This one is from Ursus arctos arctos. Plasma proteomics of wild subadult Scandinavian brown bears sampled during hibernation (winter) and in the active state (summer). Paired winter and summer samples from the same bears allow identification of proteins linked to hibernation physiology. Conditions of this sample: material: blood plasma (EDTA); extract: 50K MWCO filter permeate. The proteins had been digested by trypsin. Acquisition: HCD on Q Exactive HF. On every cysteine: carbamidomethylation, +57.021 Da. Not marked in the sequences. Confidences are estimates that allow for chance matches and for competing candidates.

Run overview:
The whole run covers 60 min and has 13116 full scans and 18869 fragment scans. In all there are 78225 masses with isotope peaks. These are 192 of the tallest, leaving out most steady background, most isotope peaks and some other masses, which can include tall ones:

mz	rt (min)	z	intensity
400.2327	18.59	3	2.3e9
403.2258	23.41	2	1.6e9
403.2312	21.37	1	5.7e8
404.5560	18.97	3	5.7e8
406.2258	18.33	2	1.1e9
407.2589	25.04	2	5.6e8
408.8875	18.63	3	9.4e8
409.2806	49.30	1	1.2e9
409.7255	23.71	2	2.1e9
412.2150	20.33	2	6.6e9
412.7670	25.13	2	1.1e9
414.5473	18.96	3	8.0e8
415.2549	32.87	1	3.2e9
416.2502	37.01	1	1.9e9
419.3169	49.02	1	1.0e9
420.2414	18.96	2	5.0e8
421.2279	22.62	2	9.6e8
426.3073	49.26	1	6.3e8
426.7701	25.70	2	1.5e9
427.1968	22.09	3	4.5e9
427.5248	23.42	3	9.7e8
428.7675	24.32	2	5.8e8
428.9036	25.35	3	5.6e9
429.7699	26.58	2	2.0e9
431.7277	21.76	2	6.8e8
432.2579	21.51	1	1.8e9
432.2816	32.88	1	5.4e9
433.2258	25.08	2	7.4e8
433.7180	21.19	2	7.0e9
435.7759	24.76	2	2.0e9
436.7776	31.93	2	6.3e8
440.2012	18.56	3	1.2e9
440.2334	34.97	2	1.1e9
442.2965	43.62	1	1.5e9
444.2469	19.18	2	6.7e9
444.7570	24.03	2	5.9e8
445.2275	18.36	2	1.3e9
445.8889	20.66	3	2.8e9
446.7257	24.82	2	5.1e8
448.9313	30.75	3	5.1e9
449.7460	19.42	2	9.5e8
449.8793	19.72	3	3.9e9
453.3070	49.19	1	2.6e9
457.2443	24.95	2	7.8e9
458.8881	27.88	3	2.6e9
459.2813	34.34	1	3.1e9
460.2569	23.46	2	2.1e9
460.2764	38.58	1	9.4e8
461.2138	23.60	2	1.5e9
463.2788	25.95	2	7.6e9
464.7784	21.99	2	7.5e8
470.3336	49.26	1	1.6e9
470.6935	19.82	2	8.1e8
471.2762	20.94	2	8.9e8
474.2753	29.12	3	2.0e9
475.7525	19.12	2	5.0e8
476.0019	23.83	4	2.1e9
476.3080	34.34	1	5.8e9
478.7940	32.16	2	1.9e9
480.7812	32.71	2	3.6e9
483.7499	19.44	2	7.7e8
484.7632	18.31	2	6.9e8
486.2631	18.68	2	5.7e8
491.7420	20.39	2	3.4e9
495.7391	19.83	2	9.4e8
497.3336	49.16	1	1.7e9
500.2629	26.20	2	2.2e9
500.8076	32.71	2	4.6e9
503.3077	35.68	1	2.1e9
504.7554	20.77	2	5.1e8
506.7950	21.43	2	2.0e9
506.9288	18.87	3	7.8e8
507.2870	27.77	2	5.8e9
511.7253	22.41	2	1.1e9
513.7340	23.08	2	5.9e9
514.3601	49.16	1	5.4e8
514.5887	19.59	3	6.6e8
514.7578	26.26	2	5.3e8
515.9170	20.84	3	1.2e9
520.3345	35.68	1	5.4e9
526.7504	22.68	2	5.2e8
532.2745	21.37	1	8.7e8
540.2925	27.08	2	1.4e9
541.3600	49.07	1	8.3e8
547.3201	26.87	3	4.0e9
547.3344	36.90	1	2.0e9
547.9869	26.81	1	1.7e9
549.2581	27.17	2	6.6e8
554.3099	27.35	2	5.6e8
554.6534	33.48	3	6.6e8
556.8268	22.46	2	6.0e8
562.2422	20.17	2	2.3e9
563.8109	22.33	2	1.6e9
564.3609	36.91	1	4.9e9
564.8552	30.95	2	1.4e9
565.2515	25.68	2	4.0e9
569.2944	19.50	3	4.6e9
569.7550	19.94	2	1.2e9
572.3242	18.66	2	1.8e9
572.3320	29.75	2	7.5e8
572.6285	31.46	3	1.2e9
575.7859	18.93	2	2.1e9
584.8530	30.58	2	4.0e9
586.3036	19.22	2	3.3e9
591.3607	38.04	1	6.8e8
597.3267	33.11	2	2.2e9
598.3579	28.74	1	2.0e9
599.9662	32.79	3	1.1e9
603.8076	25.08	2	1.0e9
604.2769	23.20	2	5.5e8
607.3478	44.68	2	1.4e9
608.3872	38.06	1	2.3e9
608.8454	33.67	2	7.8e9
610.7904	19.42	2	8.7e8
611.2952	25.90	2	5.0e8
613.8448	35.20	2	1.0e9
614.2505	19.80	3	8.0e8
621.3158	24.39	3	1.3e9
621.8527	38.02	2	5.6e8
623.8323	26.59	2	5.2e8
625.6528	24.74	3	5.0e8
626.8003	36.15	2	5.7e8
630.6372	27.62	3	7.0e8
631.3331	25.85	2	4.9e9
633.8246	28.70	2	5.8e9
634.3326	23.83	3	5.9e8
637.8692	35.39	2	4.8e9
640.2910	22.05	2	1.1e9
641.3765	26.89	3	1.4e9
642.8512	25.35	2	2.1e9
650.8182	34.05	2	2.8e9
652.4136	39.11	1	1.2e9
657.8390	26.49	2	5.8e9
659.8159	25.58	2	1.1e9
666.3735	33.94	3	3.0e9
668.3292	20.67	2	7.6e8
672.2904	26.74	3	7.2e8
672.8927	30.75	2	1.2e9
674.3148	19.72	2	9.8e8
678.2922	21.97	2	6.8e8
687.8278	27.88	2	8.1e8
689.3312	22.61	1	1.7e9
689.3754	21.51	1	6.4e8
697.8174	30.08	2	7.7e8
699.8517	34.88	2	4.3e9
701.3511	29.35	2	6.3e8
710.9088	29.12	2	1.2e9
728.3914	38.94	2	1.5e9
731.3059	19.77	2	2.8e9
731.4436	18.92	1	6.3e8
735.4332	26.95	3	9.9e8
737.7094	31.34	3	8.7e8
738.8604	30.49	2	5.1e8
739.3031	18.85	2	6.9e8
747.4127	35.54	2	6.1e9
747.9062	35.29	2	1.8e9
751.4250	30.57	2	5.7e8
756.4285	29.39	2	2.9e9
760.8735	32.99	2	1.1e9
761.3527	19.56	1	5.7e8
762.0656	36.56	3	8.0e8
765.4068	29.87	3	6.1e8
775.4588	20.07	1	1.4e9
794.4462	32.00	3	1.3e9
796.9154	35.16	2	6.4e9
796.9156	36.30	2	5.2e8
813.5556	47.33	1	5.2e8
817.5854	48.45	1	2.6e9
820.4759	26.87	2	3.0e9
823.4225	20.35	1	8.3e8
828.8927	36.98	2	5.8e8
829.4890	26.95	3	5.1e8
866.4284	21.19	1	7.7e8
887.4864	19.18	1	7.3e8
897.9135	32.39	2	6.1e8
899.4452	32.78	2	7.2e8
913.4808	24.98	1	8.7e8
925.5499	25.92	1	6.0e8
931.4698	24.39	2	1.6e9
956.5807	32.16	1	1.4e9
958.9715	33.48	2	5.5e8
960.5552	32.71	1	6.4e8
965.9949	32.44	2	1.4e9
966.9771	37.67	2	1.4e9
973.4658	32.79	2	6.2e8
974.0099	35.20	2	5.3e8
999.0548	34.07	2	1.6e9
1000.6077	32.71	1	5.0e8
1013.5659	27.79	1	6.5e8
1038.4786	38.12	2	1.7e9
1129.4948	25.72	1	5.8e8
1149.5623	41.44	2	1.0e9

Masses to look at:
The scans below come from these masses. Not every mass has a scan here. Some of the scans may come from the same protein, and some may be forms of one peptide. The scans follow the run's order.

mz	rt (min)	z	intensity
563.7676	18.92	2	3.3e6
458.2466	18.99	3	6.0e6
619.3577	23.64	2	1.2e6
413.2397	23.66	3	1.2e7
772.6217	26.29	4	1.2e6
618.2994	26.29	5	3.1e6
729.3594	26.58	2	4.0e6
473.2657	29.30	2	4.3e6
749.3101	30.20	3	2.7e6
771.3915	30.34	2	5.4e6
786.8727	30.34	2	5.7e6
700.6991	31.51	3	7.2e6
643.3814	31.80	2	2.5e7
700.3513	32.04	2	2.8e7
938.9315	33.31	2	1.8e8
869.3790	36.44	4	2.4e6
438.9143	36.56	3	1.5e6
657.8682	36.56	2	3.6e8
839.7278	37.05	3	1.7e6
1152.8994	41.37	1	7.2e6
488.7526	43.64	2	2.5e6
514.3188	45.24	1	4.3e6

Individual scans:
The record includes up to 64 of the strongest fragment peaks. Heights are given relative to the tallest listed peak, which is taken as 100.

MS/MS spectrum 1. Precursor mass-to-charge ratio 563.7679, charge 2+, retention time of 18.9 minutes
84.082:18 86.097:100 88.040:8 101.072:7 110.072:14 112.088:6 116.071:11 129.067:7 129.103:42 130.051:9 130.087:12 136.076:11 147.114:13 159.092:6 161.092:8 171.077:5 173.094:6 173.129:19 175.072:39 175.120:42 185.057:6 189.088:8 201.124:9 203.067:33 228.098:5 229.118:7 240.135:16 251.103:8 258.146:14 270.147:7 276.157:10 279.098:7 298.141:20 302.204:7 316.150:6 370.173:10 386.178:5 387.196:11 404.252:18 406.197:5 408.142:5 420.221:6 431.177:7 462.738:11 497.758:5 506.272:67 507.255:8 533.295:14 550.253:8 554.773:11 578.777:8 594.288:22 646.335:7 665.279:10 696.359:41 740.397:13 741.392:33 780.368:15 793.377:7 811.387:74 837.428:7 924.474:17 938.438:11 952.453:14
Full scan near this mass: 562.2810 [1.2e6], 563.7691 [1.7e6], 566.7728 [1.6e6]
Assignment: DSLDYEKEK
Reliability: 0.99
From: Ceruloplasmin (CP, A0A452U7W9, Ursus maritimus)
Identified fragments: 147.114 y1, 276.157 y2, 404.252 y3, 533.295 y4, 696.359 y5, 811.387 y6, 406.197 y6 2+, 924.474 y7, 462.738 y7 2+, 203.067 b2, 316.150 b3, 431.177 b4, 129.103 y1-H2O, 130.087 y1-NH3, 258.146 y2-H2O, 793.377 y6-H2O, 185.057 b2-H2O, 298.141 b3-H2O, 88.040 a1, 175.072 a2, 173.129 internal SL-CO, 201.124 internal SL, 229.118 internal LD, 251.103 internal DY-CO, 279.098 internal DY, 408.142 internal DYE, 550.253 internal YEKE, 84.082 imm(K-NH3), 86.097 imm(L/I), 136.076 imm(Y)

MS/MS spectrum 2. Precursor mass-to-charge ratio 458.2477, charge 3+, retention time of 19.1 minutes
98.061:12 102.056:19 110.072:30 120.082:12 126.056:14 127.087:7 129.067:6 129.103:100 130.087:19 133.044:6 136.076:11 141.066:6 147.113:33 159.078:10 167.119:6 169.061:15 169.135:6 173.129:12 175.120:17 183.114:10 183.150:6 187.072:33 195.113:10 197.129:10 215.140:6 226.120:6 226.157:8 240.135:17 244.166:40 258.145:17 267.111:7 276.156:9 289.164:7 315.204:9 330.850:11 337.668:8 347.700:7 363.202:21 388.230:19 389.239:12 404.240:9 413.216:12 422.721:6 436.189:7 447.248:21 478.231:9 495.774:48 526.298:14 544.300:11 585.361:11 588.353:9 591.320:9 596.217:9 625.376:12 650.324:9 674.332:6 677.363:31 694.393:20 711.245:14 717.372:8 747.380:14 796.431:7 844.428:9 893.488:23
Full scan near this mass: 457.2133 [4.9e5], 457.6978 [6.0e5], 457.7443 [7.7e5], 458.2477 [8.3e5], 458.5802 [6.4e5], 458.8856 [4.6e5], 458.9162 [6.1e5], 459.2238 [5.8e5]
Assignment: EGVPPPSASHVAPK
Reliability: 0.99
From: Ceruloplasmin (CP, A0A452U7W9, Ursus maritimus)
Identified fragments: 147.113 y1, 244.166 y2, 315.204 y3, 796.431 y8, 893.488 y9, 447.248 y9 2+, 495.774 y10 2+, 544.300 y11 2+, 363.202 y11 3+, 187.072 b2, 129.103 y1-H2O, 130.087 y1-NH3, 226.157 y2-H2O, 169.061 b2-H2O, 102.056 a1, 159.078 a2, 258.145 a3, 110.072 imm(H)

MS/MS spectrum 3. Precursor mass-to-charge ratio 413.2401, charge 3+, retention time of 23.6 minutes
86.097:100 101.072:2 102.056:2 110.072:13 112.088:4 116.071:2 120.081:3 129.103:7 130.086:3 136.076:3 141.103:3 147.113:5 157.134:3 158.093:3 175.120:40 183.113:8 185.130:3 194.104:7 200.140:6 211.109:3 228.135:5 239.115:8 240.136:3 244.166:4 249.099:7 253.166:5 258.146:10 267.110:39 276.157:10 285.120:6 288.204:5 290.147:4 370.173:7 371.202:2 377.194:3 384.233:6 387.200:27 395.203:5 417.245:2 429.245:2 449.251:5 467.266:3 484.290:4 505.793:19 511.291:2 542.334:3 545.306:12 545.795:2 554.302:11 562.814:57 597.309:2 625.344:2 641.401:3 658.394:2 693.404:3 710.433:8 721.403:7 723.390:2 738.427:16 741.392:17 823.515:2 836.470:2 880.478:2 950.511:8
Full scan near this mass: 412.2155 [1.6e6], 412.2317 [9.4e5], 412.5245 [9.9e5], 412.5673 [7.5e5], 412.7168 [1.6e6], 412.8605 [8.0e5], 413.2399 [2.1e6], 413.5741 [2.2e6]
Assignment: INIFVPHEIR
Reliability: 0.85
Runners-up: none of these (prob. 0.15)
From: EF-hand calcium-binding domain-containing protein 5 (EFCAB5, A0A8M1GMT3, Ursus maritimus)
Identified fragments: 175.120 y1, 288.204 y2, 417.245 y3, 554.302 y4, 449.251 y7 2+, 505.793 y8 2+, 562.814 y9 2+, 228.135 b2, 950.511 b8, 158.093 y1-NH3, 880.478 y7-NH3, 211.109 b2-NH3, 200.140 a2, 239.115 internal HE-CO, 249.099 internal HE-H2O, 267.110 internal HE, 86.097 imm(L/I), 102.056 imm(E), 110.072 imm(H), 112.088 imm(R-NH3), 120.081 imm(F)

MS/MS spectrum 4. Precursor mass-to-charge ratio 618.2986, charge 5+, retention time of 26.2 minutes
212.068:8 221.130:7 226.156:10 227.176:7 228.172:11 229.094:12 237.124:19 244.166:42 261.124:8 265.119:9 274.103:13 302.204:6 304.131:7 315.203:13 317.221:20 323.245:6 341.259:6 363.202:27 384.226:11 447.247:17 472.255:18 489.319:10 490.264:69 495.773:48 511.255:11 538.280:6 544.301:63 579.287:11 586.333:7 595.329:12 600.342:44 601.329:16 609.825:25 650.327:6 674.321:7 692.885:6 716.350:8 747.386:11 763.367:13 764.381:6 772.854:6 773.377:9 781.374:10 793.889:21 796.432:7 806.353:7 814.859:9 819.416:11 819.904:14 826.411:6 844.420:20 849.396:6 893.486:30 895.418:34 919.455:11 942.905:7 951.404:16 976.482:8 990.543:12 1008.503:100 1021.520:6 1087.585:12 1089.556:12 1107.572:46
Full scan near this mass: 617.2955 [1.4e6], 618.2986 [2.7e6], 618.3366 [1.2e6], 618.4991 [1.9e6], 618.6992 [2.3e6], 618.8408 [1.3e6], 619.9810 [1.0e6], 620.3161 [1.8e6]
Against scan 2, the neutral mass is about 1714.74 Da heavier. Recurring here: scan 2's y2, y3, y8, y9, y9 2+, y10 2+, y11 2+ and y11 3+.
Assignment: NNEGTYYTSHHNPLSEGVPPPSASHVAPK
Reliability: 0.90
From: Ceruloplasmin (CP, A0A452U7W9, Ursus maritimus)
Identified fragments: 244.166 y2, 315.203 y3, 796.432 y8, 893.486 y9, 447.247 y9 2+, 990.543 y10, 495.773 y10 2+, 1087.585 y11, 544.301 y11 2+, 363.202 y11 3+, 229.094 b2, 814.859 b14 2+, 951.404 b17 2+, 226.156 y2-H2O, 212.068 b2-NH3, 806.353 b14-NH3 2+, 274.103 internal SEG, 579.287 internal PSASHV

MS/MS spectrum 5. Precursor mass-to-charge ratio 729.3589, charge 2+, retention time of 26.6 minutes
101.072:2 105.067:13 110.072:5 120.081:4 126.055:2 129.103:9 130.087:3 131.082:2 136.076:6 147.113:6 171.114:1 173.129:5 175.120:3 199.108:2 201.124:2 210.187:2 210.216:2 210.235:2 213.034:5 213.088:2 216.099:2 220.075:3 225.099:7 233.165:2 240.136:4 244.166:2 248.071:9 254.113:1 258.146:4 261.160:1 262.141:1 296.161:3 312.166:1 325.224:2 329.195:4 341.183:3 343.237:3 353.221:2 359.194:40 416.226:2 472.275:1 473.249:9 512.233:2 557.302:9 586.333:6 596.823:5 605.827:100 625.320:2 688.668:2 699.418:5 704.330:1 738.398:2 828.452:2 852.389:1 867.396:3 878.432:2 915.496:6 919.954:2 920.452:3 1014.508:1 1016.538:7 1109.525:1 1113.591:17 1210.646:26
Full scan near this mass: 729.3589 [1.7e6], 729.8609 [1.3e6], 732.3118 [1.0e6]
Assignment: SCPPTSELLGSPGR
Reliability: 0.99
From: glutathione peroxidase (GPX3, A0A452SDM5, Ursus americanus)
Identified fragments: 175.120 y1, 329.195 y3, 416.226 y4, 473.249 y5, 586.333 y6, 699.418 y7, 828.452 y8, 915.496 y9, 1016.538 y10, 1113.591 y11, 557.302 y11 2+, 1210.646 y12, 605.827 y12 2+, 248.071 b2, 312.166 y3-NH3, 596.823 y12-H2O 2+, 220.075 a2, 171.114 internal LG, 199.108 internal PT, 240.136 internal LGS-H2O, 258.146 internal LGS, 296.161 internal PPT, 512.233 internal PPTSE, 625.320 internal PPTSEL

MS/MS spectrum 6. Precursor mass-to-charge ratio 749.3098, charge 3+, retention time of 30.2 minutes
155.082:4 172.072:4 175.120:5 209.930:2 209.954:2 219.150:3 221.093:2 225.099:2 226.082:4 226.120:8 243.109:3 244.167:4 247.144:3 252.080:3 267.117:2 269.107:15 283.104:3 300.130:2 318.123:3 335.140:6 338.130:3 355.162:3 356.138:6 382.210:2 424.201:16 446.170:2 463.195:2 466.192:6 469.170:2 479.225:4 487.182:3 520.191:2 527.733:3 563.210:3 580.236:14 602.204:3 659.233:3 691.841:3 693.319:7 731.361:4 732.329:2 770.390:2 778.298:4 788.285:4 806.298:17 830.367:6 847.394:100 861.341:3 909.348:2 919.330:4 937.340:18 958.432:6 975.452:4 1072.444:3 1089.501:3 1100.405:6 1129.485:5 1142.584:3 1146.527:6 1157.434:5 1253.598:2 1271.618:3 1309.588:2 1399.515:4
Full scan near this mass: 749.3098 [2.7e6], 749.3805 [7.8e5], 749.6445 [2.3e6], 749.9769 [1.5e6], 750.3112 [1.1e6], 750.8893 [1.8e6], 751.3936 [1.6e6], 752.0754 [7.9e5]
Assignment: MHSMN[Deamidated]GFMYGNQPGLNMCR
Reliability: 0.99
From: Ceruloplasmin (CP, A0A452U7W9, Ursus maritimus)
Identified fragments: 175.120 y1, 466.192 y3, 580.236 y4, 693.319 y5, 847.394 y7, 424.201 y7 2+, 975.452 y8, 1089.501 y9, 1146.527 y10, 1309.588 y11, 269.107 b2, 356.138 b3, 487.182 b4, 602.204 b5, 659.233 b6, 806.298 b7, 937.340 b8, 469.170 b8 2+, 1100.405 b9, 1157.434 b10, 1399.515 b12, 318.123 y2-NH3, 563.210 y4-NH3, 830.367 y7-NH3, 958.432 y8-NH3, 1129.485 y10-NH3, 338.130 b3-H2O, 788.285 b7-H2O, 919.330 b8-H2O, 909.348 a8, 155.082 internal PG, 172.072 internal GN, 221.093 internal YG, 225.099 internal HS, 226.120 internal QP, 243.109 internal NQ, 300.130 internal GNQ, 382.210 internal PGLN, 463.195 internal YGNQ

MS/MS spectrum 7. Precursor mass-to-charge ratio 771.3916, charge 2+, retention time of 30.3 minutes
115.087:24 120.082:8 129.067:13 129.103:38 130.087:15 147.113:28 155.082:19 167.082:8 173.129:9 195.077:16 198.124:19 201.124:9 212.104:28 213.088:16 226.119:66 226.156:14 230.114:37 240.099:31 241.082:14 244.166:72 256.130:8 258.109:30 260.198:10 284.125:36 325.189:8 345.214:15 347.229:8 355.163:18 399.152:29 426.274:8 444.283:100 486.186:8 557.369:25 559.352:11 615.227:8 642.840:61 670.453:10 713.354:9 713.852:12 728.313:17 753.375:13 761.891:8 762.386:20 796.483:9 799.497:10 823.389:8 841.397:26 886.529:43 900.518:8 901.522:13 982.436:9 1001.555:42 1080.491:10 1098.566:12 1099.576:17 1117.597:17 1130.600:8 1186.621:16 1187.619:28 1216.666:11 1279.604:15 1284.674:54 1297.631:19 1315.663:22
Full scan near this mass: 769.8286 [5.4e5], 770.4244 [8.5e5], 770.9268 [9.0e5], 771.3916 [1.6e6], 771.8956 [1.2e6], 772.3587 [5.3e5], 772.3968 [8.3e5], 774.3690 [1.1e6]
Assignment: QEPGEN[Deamidated]SEILPSLK
Reliability: 0.99
From: glutathione peroxidase (GPX3, A0A452SDM5, Ursus americanus)
Identified fragments: 147.113 y1, 260.198 y2, 347.229 y3, 444.283 y4, 557.369 y5, 670.453 y6, 799.497 y7, 886.529 y8, 1001.555 y9, 1130.600 y10, 1187.619 y11, 1284.674 y12, 642.840 y12 2+, 258.109 b2, 355.163 b3, 129.103 y1-H2O, 130.087 y1-NH3, 426.274 y4-H2O, 240.099 b2-H2O, 241.082 b2-NH3, 1080.491 b10-H2O, 230.114 a2, 762.386 p-H2O 2+, 155.082 internal PG, 173.129 internal SL-CO, 201.124 internal SL, 284.125 internal EPG, 399.152 internal PGEN[Deamidated], 486.186 internal PGEN[Deamidated]S, 615.227 internal PGEN[Deamidated]SE

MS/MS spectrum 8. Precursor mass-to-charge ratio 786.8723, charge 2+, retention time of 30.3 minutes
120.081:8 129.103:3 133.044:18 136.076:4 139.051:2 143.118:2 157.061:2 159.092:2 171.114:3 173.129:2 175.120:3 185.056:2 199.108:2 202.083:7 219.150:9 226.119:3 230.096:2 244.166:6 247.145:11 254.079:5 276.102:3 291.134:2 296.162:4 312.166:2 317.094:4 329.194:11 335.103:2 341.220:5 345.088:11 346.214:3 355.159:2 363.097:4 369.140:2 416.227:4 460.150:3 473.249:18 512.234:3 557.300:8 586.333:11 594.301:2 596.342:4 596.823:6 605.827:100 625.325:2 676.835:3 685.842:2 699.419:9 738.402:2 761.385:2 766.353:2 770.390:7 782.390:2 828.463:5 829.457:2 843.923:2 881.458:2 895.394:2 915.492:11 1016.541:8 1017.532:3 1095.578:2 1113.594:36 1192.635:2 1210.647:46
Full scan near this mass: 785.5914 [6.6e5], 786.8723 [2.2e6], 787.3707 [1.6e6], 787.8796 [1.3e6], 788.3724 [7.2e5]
Relative to scan 5, the neutral mass is about 115.03 Da heavier. Shared peaks include that scan's y7, y8, y9, y10, y11, y11 2+, y12 and y12 2+. Moved by the same mass: that scan's b2 to 363.097 (b3 here).
Assignment: N[Deamidated]SCPPTSELLGSPGR
Reliability: 0.98
From: glutathione peroxidase (GPX3, A0A452SDM5, Ursus americanus)
Identified fragments: 175.120 y1, 329.194 y3, 416.227 y4, 473.249 y5, 586.333 y6, 699.419 y7, 828.463 y8, 915.492 y9, 1016.541 y10, 1113.594 y11, 557.300 y11 2+, 1210.647 y12, 605.827 y12 2+, 685.842 y13 2+, 363.097 b3, 460.150 b4, 312.166 y3-NH3, 1095.578 y11-H2O, 1192.635 y12-H2O, 596.823 y12-H2O 2+, 676.835 y13-H2O 2+, 185.056 b2-H2O, 345.088 b3-H2O, 335.103 a3, 143.118 internal LG-CO, 171.114 internal LG, 199.108 internal PT, 296.162 internal PPT, 512.234 internal PPTSE, 625.325 internal PPTSEL, 133.044 imm(C(cam))

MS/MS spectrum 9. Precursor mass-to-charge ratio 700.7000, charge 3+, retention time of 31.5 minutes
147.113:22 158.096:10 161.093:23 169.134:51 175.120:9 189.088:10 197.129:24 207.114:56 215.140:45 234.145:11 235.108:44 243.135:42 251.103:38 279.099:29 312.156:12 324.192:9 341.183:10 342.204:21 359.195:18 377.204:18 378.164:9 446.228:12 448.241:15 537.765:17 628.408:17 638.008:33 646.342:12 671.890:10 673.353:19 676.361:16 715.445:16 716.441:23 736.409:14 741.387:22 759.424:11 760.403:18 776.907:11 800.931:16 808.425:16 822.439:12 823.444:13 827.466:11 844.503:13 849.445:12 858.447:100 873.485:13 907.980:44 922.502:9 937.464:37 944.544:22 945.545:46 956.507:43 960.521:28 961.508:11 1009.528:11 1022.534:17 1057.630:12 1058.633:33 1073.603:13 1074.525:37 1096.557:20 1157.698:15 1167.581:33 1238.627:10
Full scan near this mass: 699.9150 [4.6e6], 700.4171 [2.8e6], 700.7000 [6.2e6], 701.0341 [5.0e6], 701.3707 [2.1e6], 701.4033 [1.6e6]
Assignment: TSPVDEEALREQLALATEK
Reliability: 0.99
From: Angiotensinogen (AGT, A0A384BZZ9, Ursus maritimus)
Identified fragments: 147.113 y1, 377.204 y3, 448.241 y4, 671.890 y12 2+, 736.409 y13 2+, 800.931 y14 2+, 858.447 y15 2+, 907.980 y16 2+, 956.507 y17 2+, 638.008 y17 3+, 189.088 b2, 359.195 y3-H2O, 849.445 y15-H2O 2+, 161.093 a2, 312.156 internal PVD
Looks chimeric with: YAASSYLSLSPDK (2+), giving 235.108 b2, 446.228 y4, 646.342 y6, 759.424 y7, 1009.528 y9, 1096.557 y10, 1238.627 y12

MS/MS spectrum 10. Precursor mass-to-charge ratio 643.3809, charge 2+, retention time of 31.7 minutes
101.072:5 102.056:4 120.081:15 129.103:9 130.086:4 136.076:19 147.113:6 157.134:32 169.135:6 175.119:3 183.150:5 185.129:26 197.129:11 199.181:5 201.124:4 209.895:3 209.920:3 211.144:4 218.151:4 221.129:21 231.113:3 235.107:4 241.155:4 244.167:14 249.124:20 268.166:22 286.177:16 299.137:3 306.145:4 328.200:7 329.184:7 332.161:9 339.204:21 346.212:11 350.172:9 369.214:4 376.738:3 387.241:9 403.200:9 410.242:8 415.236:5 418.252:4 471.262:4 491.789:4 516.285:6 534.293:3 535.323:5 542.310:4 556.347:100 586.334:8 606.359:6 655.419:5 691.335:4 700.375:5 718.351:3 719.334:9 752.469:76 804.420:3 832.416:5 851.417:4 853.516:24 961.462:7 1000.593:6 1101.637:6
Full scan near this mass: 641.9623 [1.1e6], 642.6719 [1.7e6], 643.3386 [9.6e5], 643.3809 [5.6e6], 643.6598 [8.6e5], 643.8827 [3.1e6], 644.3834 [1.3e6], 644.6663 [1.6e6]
Assignment: ALTFTPVPIQAK
Reliability: 0.99
From: Angiotensinogen (AGT, A0A384BZZ9, Ursus maritimus)
Identified fragments: 147.113 y1, 218.151 y2, 346.212 y3, 556.347 y5, 655.419 y6, 752.469 y7, 376.738 y7 2+, 853.516 y8, 1000.593 y9, 1101.637 y10, 185.129 b2, 286.177 b3, 534.293 b5, 129.103 y1-H2O, 130.086 y1-NH3, 201.124 y2-NH3, 328.200 y3-H2O, 329.184 y3-NH3, 418.252 y8-H2O 2+, 491.789 y9-H2O 2+, 268.166 b3-H2O, 415.236 b4-H2O, 516.285 b5-H2O, 157.134 a2, 169.135 internal PV-CO, 183.150 internal PI-CO, 197.129 internal PV, 211.144 internal PI, 221.129 internal TF-CO, 231.113 internal TF-H2O, 249.124 internal TF, 332.161 internal TFT-H2O, 339.204 internal PIQ, 350.172 internal TFT, 410.242 internal PIQA, 535.323 internal PVPIQ, 606.359 internal PVPIQA, 101.072 imm(Q), 120.081 imm(F)

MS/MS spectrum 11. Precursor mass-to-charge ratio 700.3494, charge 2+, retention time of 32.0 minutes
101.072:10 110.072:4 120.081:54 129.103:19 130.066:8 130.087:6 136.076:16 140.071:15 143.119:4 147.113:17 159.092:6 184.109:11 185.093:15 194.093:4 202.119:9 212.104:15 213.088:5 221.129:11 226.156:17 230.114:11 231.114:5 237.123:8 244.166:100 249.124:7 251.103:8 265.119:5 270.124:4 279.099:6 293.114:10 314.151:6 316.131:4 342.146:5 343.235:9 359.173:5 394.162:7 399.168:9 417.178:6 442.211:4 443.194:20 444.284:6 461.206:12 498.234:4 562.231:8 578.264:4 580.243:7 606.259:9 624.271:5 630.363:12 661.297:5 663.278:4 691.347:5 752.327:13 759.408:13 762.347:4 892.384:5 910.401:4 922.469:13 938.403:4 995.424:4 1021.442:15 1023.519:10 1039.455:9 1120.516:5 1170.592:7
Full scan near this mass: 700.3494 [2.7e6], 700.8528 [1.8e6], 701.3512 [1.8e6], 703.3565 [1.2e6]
Assignment: QTFTYEWTVPK
Reliability: 0.99
From: Ceruloplasmin (CP, A0A452U7W9, Ursus maritimus)
Identified fragments: 147.113 y1, 244.166 y2, 343.235 y3, 444.284 y4, 630.363 y5, 759.408 y6, 922.469 y7, 1023.519 y8, 1170.592 y9, 230.114 b2, 129.103 y1-H2O, 130.087 y1-NH3, 226.156 y2-H2O, 212.104 b2-H2O, 213.088 b2-NH3, 359.173 b3-H2O, 461.206 b4-NH3, 624.271 b5-NH3, 752.327 b6-H2O, 938.403 b7-H2O, 1039.455 b8-H2O, 101.072 a1, 202.119 a2, 691.347 p-H2O 2+, 221.129 internal TF-CO, 231.114 internal TF-H2O, 237.123 internal TY-CO, 249.124 internal TF, 265.119 internal TY, 293.114 internal YE, 316.131 internal EW, 394.162 internal TYE, 399.168 internal EWT-H2O, 417.178 internal EWT, 580.243 internal TYEW, 120.081 imm(F), 136.076 imm(Y), 159.092 imm(W)

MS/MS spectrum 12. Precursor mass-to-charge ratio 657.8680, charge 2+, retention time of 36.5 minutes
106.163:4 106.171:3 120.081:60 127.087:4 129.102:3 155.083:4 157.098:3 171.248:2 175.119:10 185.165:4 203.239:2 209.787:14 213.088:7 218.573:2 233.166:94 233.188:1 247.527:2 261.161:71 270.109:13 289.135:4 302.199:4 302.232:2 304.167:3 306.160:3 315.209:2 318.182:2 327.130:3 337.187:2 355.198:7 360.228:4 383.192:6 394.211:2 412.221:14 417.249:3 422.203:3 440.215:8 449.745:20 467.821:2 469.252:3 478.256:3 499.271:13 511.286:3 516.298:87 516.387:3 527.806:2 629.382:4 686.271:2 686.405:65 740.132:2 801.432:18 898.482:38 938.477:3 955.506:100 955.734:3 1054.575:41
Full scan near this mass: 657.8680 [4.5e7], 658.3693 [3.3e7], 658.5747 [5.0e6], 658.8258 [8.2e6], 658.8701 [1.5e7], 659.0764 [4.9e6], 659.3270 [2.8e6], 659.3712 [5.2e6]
Assignment: FLVGPDGIPIMR
Reliability: 0.99
From: glutathione peroxidase (GPX3, A0A452SDM5, Ursus americanus)
Identified fragments: 175.119 y1, 306.160 y2, 516.298 y4, 629.382 y5, 686.405 y6, 801.432 y7, 898.482 y8, 449.745 y8 2+, 955.506 y9, 478.256 y9 2+, 1054.575 y10, 261.161 b2, 360.228 b3, 417.249 b4, 289.135 y2-NH3, 499.271 y4-NH3, 938.477 y9-NH3, 469.252 y9-H2O 2+, 233.166 a2, 127.087 internal GP-CO, 129.102 internal VG-CO, 155.083 internal GP, 157.098 internal VG, 213.088 internal PD, 270.109 internal GPD, 327.130 internal GPDG, 383.192 internal PDGI, 120.081 imm(F)

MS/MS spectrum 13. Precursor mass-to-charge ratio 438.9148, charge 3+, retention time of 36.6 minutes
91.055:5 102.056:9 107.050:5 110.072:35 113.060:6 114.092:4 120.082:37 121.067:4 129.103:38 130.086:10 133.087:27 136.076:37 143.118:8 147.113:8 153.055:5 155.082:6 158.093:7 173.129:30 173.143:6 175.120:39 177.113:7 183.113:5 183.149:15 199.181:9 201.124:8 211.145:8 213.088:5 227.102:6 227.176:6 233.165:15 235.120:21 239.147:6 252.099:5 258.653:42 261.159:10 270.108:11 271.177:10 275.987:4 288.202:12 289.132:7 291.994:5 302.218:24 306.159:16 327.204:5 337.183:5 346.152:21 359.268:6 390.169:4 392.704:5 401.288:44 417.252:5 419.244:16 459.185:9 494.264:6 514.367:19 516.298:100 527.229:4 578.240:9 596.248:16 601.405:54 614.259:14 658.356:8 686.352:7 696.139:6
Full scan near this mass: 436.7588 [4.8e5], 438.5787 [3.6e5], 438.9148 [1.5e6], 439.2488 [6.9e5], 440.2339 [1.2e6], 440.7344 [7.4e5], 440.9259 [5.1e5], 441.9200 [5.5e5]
The same neutral mass as scan 12, at another charge and at about the same time. The peaks in common include scan 12's b2, b4, y1, y2 and y4.
Assignment: FLVGPDGIPIMR
Reliability: 0.98
From: glutathione peroxidase (GPX3, A0A452SDM5, Ursus americanus)
Identified fragments: 175.120 y1, 306.159 y2, 419.244 y3, 516.298 y4, 258.653 y4 2+, 261.159 b2, 417.252 b4, 686.352 b7, 158.093 y1-NH3, 289.132 y2-NH3, 392.704 y7-NH3 2+, 233.165 a2, 658.356 a7, 270.108 internal GPD, 120.082 imm(F)
Looks chimeric with: HPEYSVSLLLR (3+), giving 235.120 b2, 288.202 y2, 401.288 y3, 527.229 b4, 601.405 y5, 614.259 b5

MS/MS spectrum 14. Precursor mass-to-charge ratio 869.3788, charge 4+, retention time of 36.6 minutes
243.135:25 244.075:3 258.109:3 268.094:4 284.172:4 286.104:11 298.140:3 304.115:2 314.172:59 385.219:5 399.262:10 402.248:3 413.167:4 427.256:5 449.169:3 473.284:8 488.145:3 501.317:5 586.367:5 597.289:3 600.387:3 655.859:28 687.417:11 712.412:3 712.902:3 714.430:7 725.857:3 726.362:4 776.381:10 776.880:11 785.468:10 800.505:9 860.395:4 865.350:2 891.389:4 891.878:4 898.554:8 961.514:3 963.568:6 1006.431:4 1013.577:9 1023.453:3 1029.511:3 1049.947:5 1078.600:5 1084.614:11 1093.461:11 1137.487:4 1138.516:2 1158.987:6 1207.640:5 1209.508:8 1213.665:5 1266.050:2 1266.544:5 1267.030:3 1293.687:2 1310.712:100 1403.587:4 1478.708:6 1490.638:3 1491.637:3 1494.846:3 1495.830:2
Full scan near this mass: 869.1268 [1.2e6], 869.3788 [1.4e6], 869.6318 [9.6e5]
Assignment: no reliable match
Seems to contain ions of: DSTYSLSSTLTMSSTEYQSHENYSCEVTHK (4+), giving 284.172 y2, 304.115 b3, 385.219 y3, 860.395 y7, 1023.453 y8, 1266.544 y10, 1490.638 y12

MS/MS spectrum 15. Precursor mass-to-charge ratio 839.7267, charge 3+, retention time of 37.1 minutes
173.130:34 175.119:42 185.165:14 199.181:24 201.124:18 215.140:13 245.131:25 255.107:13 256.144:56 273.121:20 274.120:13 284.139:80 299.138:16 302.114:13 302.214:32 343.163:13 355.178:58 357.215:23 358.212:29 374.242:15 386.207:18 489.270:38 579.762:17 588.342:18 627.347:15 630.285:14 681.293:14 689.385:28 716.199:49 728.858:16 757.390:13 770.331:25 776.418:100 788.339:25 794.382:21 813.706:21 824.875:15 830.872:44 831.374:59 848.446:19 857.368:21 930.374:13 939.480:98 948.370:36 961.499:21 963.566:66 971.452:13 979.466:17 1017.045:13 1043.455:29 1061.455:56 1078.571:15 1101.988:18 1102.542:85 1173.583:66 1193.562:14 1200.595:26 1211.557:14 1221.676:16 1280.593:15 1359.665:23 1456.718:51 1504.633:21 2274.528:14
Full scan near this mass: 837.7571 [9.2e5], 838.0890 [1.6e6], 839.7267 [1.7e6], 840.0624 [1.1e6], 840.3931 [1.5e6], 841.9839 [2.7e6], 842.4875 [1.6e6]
Assignment: SGAGIEDSACIPWAYYSTVDQVK
Reliability: 0.99
From: Ceruloplasmin (CP, A0A452U7W9, Ursus maritimus)
Identified fragments: 374.242 y3, 489.270 y4, 588.342 y5, 689.385 y6, 776.418 y7, 939.480 y8, 1102.542 y9, 1173.583 y10, 1359.665 y11, 1456.718 y12, 728.858 y12 2+, 273.121 b4, 386.207 b5, 630.285 b7, 788.339 b9, 948.370 b10, 1061.455 b11, 357.215 y3-NH3, 255.107 b4-H2O, 770.331 b9-H2O, 930.374 b10-H2O, 1043.455 b11-H2O, 358.212 a5, 173.130 internal TV-CO, 201.124 internal TV, 256.144 internal PW-CO, 284.139 internal PW, 343.163 internal VDQ, 355.178 internal PWA

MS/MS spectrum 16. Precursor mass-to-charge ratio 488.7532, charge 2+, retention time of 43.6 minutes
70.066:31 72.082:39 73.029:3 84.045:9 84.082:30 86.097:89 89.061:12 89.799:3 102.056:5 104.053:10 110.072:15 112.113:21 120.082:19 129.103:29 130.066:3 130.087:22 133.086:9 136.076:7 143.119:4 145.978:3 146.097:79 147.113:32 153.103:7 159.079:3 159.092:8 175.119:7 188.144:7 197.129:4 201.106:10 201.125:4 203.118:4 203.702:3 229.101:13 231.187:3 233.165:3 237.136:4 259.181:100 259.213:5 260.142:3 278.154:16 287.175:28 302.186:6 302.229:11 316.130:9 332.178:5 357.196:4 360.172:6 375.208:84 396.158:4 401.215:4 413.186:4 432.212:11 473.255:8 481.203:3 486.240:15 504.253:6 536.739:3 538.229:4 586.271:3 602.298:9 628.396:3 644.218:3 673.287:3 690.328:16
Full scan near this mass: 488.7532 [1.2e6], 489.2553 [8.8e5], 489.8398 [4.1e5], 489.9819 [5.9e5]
Assignment: [Delta:H(2)C(2)]-LFWEPMK
Reliability: 0.90
From: glutathione peroxidase (GPX3, A0A452SDM5, Ursus americanus)
Identified fragments: 147.113 y1, 278.154 y2, 375.208 y3, 504.253 y4, 690.328 y5, 287.175 b2, 473.255 b3, 602.298 b4, 129.103 y1-H2O, 130.087 y1-NH3, 260.142 y2-H2O, 357.196 y3-H2O, 486.240 y4-H2O, 112.113 a1, 259.181 a2, 201.106 internal PM-CO, 229.101 internal PM, 316.130 internal WE, 413.186 internal WEP, 70.066 imm(P), 84.045 imm(E-H2O), 84.082 imm(K-NH3), 86.097 imm(L/I), 102.056 imm(E), 104.053 imm(M), 120.082 imm(F), 159.092 imm(W)

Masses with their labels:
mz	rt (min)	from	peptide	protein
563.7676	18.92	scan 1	DSLDYEKEK	Ceruloplasmin (A0A452U7W9)
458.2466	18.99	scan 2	EGVPPPSASHVAPK	Ceruloplasmin (A0A452U7W9)
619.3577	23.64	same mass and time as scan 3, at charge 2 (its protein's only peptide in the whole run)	INIFVPHEIR	EFCAB5 (rests on one peptide)
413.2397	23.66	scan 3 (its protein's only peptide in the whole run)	INIFVPHEIR	EFCAB5 (rests on one peptide)
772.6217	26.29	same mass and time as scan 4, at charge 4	NNEGTYYTSHHNPLSEGVPPPSASHVAPK	Ceruloplasmin (A0A452U7W9)
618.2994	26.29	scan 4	NNEGTYYTSHHNPLSEGVPPPSASHVAPK	Ceruloplasmin (A0A452U7W9)
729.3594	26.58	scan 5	SCPPTSELLGSPGR	GPX3
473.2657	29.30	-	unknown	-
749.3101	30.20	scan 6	MHSMN[Deamidated]GFMYGNQPGLNMCR	Ceruloplasmin (A0A452U7W9)
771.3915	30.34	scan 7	QEPGEN[Deamidated]SEILPSLK	GPX3
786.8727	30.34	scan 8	N[Deamidated]SCPPTSELLGSPGR	GPX3
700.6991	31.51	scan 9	TSPVDEEALREQLALATEK	AGT
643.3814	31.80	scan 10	ALTFTPVPIQAK	AGT
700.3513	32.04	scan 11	QTFTYEWTVPK	Ceruloplasmin (A0A452U7W9)
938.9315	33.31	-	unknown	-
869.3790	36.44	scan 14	unknown	-
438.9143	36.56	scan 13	FLVGPDGIPIMR	GPX3
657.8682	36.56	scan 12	FLVGPDGIPIMR	GPX3
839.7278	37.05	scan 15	SGAGIEDSACIPWAYYSTVDQVK	Ceruloplasmin (A0A452U7W9)
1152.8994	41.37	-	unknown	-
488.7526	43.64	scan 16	[Delta:H(2)C(2)]-LFWEPMK	GPX3
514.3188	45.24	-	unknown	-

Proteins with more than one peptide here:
- Scans 1, 2, 4, 6, 11 and 15: 6 peptides of Ceruloplasmin (CP, A0A452U7W9, Ursus maritimus). These scans cover residues 202-210, 484-523, 620-638 and 865-887 of its 1094 residues.
- Scans 5, 7, 8, 12, 13 and 16: 5 peptides of glutathione peroxidase (GPX3, A0A452SDM5, Ursus americanus). These scans cover residues 99-112, 146-167 and 178-189 of its 218 residues.
- Scans 9 and 10: 2 peptides of Angiotensinogen (AGT, A0A384BZZ9, Ursus maritimus). These scans cover residues 55-85 of its 475 residues.